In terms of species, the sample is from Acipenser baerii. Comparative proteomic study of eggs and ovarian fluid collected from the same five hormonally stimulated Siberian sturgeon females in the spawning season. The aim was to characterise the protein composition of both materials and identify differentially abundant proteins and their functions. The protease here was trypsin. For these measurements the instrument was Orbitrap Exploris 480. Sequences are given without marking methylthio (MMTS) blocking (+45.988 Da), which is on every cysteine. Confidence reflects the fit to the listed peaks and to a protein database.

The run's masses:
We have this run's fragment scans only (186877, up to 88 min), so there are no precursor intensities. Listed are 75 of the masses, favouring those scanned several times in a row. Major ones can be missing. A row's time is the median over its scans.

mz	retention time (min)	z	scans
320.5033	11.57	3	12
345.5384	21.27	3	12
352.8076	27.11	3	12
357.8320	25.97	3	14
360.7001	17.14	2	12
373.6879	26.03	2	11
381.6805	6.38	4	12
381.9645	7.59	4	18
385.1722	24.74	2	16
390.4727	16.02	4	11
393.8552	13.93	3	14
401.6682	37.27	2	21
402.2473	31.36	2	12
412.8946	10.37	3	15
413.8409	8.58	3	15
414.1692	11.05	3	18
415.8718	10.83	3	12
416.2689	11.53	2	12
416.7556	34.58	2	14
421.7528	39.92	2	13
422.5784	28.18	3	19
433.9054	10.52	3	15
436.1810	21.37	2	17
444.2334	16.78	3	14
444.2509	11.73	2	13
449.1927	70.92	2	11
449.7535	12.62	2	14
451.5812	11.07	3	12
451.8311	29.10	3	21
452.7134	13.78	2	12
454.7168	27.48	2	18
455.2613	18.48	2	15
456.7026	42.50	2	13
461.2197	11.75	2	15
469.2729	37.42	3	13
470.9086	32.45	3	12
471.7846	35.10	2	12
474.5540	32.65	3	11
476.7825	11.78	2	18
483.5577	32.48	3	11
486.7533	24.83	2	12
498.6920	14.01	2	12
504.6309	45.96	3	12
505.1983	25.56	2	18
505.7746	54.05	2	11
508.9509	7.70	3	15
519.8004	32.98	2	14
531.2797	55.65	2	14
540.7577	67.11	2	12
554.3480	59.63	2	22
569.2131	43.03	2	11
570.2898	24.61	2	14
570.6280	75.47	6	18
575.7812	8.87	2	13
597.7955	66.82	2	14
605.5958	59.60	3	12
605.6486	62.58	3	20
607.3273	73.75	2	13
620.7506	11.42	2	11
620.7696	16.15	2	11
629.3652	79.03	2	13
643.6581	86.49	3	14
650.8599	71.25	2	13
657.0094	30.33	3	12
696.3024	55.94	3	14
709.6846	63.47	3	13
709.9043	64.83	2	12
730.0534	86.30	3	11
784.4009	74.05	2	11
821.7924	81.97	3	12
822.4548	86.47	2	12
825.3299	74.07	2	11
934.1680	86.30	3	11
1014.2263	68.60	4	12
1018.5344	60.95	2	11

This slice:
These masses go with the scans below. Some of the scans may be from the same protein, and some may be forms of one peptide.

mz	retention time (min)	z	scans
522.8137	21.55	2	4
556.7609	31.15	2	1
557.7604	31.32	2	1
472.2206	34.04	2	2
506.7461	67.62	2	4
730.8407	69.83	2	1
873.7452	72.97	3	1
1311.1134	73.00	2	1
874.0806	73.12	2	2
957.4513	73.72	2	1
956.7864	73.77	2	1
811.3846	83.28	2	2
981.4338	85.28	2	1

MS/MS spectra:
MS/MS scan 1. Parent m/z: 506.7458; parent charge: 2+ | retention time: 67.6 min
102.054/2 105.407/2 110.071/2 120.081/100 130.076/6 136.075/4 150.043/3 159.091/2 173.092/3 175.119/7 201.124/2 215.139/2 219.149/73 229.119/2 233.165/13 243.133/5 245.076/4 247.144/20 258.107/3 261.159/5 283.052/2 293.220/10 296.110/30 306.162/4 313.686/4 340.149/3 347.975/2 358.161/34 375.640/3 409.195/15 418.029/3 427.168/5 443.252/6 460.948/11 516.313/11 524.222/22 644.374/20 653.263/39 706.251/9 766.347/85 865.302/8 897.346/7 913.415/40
ID: VFIEDLCK [99%]
Protein: Argininosuccinate synthase (ass1, A0AAD8FU30, Acipenser oxyrinchus)
Annotation: imm E (102.054); imm F (120.081); int. DL-CO (201.124); int. IE-CO (215.139); a2 (219.149); int. DL (229.119); int. FI-CO (233.165); int. IE (243.133); int. ED (245.076); b2 (247.144); int. FI (261.159); y2 (296.110); int. IED-H2O (340.149); int. IED (358.161); y3 (409.195); y4 (524.222); y5 (653.263); y6 (766.347); y7 (913.415)

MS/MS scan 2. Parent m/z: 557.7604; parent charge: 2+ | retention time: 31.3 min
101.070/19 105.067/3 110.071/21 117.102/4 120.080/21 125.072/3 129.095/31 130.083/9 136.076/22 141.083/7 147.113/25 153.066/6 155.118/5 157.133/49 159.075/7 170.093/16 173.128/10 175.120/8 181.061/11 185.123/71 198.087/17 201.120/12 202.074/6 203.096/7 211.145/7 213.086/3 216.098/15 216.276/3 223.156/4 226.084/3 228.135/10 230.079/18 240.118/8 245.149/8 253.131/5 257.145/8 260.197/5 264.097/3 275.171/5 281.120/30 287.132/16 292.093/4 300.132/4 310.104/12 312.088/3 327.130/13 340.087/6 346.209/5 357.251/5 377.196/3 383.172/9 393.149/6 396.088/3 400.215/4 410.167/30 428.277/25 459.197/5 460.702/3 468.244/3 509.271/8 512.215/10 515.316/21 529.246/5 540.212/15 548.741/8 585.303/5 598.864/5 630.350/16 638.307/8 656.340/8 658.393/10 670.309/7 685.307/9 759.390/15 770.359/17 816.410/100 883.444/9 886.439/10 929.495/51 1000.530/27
ID: NDLMEYAQK selected as M+3 [80%] or other [20%]
Protein: Argininosuccinate synthase (ass1, A0AAD8FU30, Acipenser oxyrinchus), if the peptide is right
Annotation: imm Q (101.070); imm Y (136.076); y1 (147.113); b2 (230.079); y2 (275.171); y3 (346.209); y4 (509.271); y5 (638.307)

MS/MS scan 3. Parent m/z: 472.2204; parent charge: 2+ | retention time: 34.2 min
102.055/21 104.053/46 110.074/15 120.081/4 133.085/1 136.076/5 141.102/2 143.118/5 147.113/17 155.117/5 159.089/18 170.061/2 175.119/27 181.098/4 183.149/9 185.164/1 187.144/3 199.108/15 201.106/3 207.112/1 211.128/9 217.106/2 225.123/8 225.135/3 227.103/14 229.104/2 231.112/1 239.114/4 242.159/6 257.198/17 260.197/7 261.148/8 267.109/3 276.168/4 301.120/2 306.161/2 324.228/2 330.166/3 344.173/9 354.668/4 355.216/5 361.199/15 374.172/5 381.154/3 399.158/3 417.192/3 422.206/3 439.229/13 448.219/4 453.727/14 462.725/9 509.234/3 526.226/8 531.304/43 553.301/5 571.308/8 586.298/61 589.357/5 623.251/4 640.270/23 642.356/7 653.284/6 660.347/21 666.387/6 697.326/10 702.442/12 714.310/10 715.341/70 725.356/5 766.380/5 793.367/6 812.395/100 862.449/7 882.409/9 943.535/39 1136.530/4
ID: MPEFYTR [99%]
Protein: Argininosuccinate synthase (ass1, A0AAD8FU30, Acipenser oxyrinchus)
Annotation: imm E (102.055); imm M (104.053); imm F (120.081); imm Y (136.076); y1 (175.119); int. PE-CO (199.108); a2 (201.106); int. PE (227.103); y2 (276.168); int. PEF (374.172); y3-NH3 (422.206); y3 (439.229); y4 (586.298); y5-H2O (697.326); y5 (715.341); y6 (812.395)

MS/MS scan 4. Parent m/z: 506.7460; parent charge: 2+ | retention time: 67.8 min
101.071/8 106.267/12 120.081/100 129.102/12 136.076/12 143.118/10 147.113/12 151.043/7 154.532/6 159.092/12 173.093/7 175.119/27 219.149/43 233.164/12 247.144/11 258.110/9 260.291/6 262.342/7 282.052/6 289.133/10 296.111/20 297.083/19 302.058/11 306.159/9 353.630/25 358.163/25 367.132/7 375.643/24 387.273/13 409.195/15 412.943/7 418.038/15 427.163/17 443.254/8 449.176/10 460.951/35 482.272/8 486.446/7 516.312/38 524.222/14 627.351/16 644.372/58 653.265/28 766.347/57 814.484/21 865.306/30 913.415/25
The same precursor as scan 1 and at about the same time. Shared peaks include scan 1's b2, y2, y3, y4, y5, y6 and y7.
ID: VFIEDLCK [99%]
Protein: Argininosuccinate synthase (ass1, A0AAD8FU30, Acipenser oxyrinchus)
Annotation: imm F (120.081); y1-H2O (129.102); y1 (147.113); a2 (219.149); b2 (247.144); y2 (296.111); int. IED (358.163); y3 (409.195); y4 (524.222); y5 (653.265); y6 (766.347); y7 (913.415)

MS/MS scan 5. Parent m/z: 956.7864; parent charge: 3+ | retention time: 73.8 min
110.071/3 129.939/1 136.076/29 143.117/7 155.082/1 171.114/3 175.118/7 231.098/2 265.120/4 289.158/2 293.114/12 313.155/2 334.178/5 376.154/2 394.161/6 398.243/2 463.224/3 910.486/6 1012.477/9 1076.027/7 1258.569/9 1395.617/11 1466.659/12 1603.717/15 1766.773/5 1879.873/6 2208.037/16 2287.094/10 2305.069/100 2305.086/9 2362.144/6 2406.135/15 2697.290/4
ID: GIYETPGGTILYHAHMDIETFTMDR [99%]
Protein: Argininosuccinate synthase (ass1, A0AAD8FU30, Acipenser oxyrinchus)
Annotation: imm H (110.071); imm Y (136.076); a2 (143.117); int. PG (155.082); b2 (171.114); y1 (175.118); int. ET (231.098); int. YE-CO (265.120); int. YE (293.114); int. TPGG (313.155); b3 (334.178); int. YET-H2O (376.154); int. YET (394.161); b4 (463.224); y8 (1012.477); y18^2 (1076.027); y10 (1258.569); y11 (1395.617); y12 (1466.659); y13 (1603.717); y14 (1766.773); y15 (1879.873); y19 (2208.037); y20-H2O (2287.094); y20 (2305.069); y21 (2406.135)

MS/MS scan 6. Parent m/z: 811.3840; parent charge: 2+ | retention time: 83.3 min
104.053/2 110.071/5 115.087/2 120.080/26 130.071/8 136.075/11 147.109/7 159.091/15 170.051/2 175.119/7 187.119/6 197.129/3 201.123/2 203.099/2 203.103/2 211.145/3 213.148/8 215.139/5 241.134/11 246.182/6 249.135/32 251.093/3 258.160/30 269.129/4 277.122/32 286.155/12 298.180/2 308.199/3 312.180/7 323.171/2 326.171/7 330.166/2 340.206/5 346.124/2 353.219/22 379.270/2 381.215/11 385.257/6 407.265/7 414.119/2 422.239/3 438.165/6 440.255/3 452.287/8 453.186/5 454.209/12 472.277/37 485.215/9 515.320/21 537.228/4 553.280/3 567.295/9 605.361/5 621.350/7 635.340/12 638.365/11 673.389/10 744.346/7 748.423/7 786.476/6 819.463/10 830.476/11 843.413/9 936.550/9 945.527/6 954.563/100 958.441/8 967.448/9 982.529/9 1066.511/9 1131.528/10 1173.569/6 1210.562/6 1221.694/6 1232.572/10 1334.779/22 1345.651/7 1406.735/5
ID: FELTCYALYPEVK [99%]
Protein: Argininosuccinate synthase (ass1, A0AAD8FU30, Acipenser oxyrinchus)
Annotation: imm F (120.080); imm Y (136.075); y2 (246.182); b2 (277.122); int. PEV (326.171); int. TCY (414.119); y4 (472.277); y5 (635.340); y6 (748.423); y7 (819.463); y8 (982.529); y9 (1131.528); y10 (1232.572); y11 (1345.651)

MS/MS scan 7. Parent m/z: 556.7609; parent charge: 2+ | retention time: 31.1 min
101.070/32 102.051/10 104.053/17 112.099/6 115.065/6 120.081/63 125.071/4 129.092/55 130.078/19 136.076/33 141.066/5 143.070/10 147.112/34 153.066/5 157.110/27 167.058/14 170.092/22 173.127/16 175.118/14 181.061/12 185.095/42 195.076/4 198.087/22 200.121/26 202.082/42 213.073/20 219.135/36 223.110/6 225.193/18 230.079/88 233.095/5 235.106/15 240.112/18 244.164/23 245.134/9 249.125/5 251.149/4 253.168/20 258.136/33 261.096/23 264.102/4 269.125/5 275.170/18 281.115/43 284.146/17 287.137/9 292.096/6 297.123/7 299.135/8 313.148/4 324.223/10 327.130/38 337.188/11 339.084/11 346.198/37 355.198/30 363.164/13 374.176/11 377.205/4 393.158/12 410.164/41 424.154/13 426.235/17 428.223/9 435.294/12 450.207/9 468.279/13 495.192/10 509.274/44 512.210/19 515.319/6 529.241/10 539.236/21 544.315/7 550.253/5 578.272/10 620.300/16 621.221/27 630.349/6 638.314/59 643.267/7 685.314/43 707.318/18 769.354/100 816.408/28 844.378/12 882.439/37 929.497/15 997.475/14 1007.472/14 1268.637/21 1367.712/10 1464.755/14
ID: NDLMEYAQK selected as M+1 [99%]
Protein: Argininosuccinate synthase (ass1, A0AAD8FU30, Acipenser oxyrinchus)
Annotation: imm Q (101.070); imm M (104.053); imm Y (136.076); y1 (147.112); a2 (202.082); b2 (230.079); y2 (275.170); int. YAQ (363.164); int. LME (374.176); int. MEY (424.154); int. MEYA (495.192); y4 (509.274); y5-H2O (620.300); y5 (638.314); y6 (769.354); y7 (882.439); y8 (997.475)

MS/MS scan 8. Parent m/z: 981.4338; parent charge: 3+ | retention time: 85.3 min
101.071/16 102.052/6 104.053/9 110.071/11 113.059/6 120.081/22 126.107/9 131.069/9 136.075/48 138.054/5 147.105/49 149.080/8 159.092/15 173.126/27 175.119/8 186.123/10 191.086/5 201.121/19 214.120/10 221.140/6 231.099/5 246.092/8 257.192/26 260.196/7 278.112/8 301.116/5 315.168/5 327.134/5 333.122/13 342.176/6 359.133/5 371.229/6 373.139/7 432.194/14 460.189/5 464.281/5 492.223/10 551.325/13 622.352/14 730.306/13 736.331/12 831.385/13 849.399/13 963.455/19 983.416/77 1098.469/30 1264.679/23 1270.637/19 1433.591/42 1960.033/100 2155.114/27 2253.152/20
ID: SLYNEELVSMNVQGDYDPCDASGFIK selected as M+2 [85%] or other [15%]
Protein: Argininosuccinate synthase (ass1, A0AAD8FU30, Acipenser oxyrinchus)
Annotation: imm Q (101.071); imm M (104.053); imm F (120.081); imm Y (136.075); a2 (173.126); int. NV-CO (186.123); b2 (201.121); int. NV (214.120); int. MN (246.092); y2 (260.196); int. YN (278.112); int. QGD (301.116); int. SMN (333.122); int. NVQ (342.176); int. VSMN (432.194); y4 (464.281); y9^2 (492.223); y5 (551.325); y6 (622.352); b7-H2O (831.385); b7 (849.399); y9 (983.416); y10 (1098.469); y13 (1433.591)

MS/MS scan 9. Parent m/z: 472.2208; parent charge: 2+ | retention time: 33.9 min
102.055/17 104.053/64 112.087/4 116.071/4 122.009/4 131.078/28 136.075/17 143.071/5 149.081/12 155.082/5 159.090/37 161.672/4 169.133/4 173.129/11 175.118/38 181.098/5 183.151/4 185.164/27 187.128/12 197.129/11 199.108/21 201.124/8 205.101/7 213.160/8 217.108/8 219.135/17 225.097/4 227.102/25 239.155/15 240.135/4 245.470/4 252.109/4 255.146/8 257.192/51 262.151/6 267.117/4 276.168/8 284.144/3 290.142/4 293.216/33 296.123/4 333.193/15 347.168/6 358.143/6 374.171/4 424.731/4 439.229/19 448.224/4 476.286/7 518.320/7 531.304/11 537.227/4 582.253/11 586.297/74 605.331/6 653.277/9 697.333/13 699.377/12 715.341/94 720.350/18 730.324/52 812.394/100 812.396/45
The same precursor as scan 3 and at about the same time. The peaks in common include that scan's y1, y2, y3, y4, y5 and y6.
ID: MPEFYTR [99%]
Protein: Argininosuccinate synthase (ass1, A0AAD8FU30, Acipenser oxyrinchus)
Annotation: imm E (102.055); imm M (104.053); imm R-NH3 (112.087); imm Y (136.075); y1 (175.118); int. PE-CO (199.108); int. PE (227.102); y2 (276.168); b3 (358.143); int. PEF (374.171); y3 (439.229); y4 (586.297); y5-H2O (697.333); y5 (715.341); y6 (812.394)

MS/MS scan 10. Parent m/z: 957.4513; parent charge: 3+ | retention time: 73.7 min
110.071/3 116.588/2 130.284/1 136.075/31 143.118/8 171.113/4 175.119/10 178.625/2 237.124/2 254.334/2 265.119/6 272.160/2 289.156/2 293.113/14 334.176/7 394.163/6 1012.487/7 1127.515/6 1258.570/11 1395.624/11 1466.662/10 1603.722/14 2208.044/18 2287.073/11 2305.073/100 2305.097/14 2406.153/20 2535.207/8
ID: GIYETPGGTILYHAHMDIETFTMDR selected as M+2 [90%]
Protein: Argininosuccinate synthase (ass1, A0AAD8FU30, Acipenser oxyrinchus)
Annotation: imm H (110.071); imm Y (136.075); a2 (143.118); b2 (171.113); y1 (175.119); b3 (334.176); int. YET (394.163); y8 (1012.487); y9 (1127.515); y10 (1258.570); y11 (1395.624); y12 (1466.662); y13 (1603.722); y19 (2208.044); y20-H2O (2287.073); y20 (2305.073); y21 (2406.153); y22 (2535.207)

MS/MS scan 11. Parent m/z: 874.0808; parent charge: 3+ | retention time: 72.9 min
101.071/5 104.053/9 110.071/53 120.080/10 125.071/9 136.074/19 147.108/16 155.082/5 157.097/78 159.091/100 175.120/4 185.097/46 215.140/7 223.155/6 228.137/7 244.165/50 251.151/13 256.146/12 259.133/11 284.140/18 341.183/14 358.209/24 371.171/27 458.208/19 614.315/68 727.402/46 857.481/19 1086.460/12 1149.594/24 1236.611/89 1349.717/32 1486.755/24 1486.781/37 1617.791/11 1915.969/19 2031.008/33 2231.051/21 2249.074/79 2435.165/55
ID: SPWSMDANLMHISYESGILENPK selected as M+1 [99%]
Protein: Argininosuccinate synthase (ass1, A0AAD8FU30, Acipenser oxyrinchus)
Annotation: imm M (104.053); imm H (110.071); imm Y (136.074); a2 (157.097); imm W (159.091); int. HI-CO (223.155); int. NL (228.137); y2 (244.165); int. HI (251.151); int. PW-CO (256.146); int. PW (284.140); y3-NH3 (341.183); y3 (358.209); b3 (371.171); b4 (458.208); y8 (857.481); y10 (1149.594); y11 (1236.611); y12 (1349.717); y13 (1486.755); y14 (1617.791); y17 (1915.969); y18 (2031.008); y20-H2O (2231.051); y20 (2249.074); y21 (2435.165)

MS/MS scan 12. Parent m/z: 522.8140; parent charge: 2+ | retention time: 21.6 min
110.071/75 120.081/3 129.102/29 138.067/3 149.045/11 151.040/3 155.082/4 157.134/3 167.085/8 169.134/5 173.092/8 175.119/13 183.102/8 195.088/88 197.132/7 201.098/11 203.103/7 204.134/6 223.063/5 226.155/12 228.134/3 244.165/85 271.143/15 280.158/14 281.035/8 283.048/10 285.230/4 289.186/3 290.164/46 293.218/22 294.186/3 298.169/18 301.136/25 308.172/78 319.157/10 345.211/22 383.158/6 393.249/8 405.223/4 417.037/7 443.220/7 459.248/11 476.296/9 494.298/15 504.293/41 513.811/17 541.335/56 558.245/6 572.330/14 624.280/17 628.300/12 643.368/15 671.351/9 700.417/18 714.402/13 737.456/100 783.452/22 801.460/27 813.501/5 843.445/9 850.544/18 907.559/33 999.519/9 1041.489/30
ID: HGIPVPVTPK [99%]
Protein: Argininosuccinate synthase (ass1, A0AAD8FU30, Acipenser oxyrinchus)
Annotation: imm H (110.071); y1-H2O (129.102); b2 (195.088); y2-H2O (226.155); y2 (244.165); b3-H2O (290.164); b3 (308.172); y3 (345.211); int. PVPV (393.249); b4 (405.223); a5 (476.296); int. PVPVT (494.298); b5 (504.293); p-H2O^2 (513.811); y5 (541.335); b7 (700.417); y7 (737.456); b8-H2O (783.452); b8 (801.460); y8 (850.544); y9 (907.559)
Further peaks fit a co-eluting peptide: EAEAAIFHR, 2+, precursor 522.27. Ions: y1 (175.119); y3 (459.248); y4 (572.330); y5 (643.368); y6 (714.402); y7 (843.445)

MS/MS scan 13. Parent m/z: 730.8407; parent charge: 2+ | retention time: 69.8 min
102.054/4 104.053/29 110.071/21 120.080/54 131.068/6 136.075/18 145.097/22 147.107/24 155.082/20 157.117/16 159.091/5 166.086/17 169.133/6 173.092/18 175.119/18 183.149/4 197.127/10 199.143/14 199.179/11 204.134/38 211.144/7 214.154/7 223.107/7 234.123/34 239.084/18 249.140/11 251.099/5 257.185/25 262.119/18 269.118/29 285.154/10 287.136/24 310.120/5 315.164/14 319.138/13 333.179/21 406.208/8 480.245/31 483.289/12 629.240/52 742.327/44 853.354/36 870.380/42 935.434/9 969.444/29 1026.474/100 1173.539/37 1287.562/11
ID: unassigned
Some peaks fit a peptide that may have been co-isolated: ATNFGVQLCFEGK, 2+, precursor 730.34. Ions: b2 (173.092); y2 (204.134); b3 (287.136); y3 (333.179); y4 (480.245); y5 (629.240); y6 (742.327); y7 (870.380); y9 (1026.474); y10 (1173.539)

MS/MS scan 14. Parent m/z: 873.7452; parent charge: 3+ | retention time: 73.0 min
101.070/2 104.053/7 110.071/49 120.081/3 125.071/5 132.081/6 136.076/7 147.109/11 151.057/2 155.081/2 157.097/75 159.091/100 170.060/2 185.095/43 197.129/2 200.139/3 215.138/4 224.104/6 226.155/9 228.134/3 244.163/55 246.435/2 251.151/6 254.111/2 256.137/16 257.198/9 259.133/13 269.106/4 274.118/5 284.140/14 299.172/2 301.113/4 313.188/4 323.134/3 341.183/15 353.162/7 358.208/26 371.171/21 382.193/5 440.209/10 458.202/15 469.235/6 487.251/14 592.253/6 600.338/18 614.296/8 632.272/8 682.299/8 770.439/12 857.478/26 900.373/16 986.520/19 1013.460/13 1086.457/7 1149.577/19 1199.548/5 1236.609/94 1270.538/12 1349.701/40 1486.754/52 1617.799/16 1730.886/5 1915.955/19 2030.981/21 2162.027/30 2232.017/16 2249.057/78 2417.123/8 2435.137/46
ID: SPWSMDANLMHISYESGILENPK [99%]
Protein: Argininosuccinate synthase (ass1, A0AAD8FU30, Acipenser oxyrinchus)
Annotation: imm M (104.053); imm H (110.071); imm Y (136.076); a2 (157.097); imm W (159.091); b2 (185.095); int. NL-CO (200.139); y2-H2O (226.155); int. NL (228.134); y2 (244.163); int. HI (251.151); int. MH (269.106); int. WS (274.118); int. PW (284.140); int. ANL (299.172); int. DAN (301.113); y3-NH3 (341.183); b3-H2O (353.162); y3 (358.208); b3 (371.171); int. LMH (382.193); b4 (458.202); y4-H2O (469.235); y4 (487.251); y5 (600.338); y7 (770.439); y8 (857.478); y9 (986.520); y10 (1149.577); y11 (1236.609); b11 (1270.538); y12 (1349.701); y13 (1486.754); y14 (1617.799); y15 (1730.886); y17 (1915.955); y18 (2030.981); y19 (2162.027); y20-NH3 (2232.017); y20 (2249.057); y21-H2O (2417.123); y21 (2435.137)

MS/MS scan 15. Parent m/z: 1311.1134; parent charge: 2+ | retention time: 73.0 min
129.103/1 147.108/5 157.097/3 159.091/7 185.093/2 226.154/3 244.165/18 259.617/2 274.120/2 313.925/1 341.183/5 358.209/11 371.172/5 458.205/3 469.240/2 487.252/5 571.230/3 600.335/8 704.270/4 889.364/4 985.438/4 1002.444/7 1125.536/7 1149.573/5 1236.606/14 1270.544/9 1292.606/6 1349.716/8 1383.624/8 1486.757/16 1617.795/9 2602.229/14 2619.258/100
ID: SPWSMDANLMHISYESGILENPK selected as M+2 [99%]
Protein: Argininosuccinate synthase (ass1, A0AAD8FU30, Acipenser oxyrinchus)
Annotation: y1-H2O (129.103); a2 (157.097); imm W (159.091); b2 (185.093); y2-H2O (226.154); y2 (244.165); int. WS (274.120); y3-NH3 (341.183); y3 (358.209); b3 (371.172); b4 (458.205); y4-H2O (469.240); y4 (487.252); b5-H2O (571.230); y5 (600.335); b6 (704.270); b8 (889.364); b9 (1002.444); y10 (1149.573); y11 (1236.606); b11 (1270.544); y12 (1349.716); b12 (1383.624); y13 (1486.757); y14 (1617.795)

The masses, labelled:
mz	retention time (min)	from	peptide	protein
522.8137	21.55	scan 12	HGIPVPVTPK	ass1
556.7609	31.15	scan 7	NDLMEYAQK selected as M+1	ass1
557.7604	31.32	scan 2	NDLMEYAQK selected as M+3 (uncertain)	ass1, if the peptide is right
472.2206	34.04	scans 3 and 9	MPEFYTR	ass1
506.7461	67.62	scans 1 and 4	VFIEDLCK	ass1
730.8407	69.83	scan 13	not assigned	-
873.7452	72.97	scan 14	SPWSMDANLMHISYESGILENPK	ass1
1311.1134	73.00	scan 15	SPWSMDANLMHISYESGILENPK selected as M+2	ass1
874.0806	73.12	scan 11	SPWSMDANLMHISYESGILENPK selected as M+1	ass1
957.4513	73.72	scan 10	GIYETPGGTILYHAHMDIETFTMDR selected as M+2	ass1
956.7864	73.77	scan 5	GIYETPGGTILYHAHMDIETFTMDR	ass1
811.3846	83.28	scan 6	FELTCYALYPEVK	ass1
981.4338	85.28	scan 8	SLYNEELVSMNVQGDYDPCDASGFIK selected as M+2	ass1

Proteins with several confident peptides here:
- Scans 1, 3, 4, 5, 6, 7, 8, 9, 10, 11, 12, 14 and 15: 8 peptides of Argininosuccinate synthase (ass1, A0AAD8FU30, Acipenser oxyrinchus). These scans cover residues 60-67, 129-141, 148-154, 159-200, 281-305 and 369-394 of its 414 residues. Scan 2 may belong here too.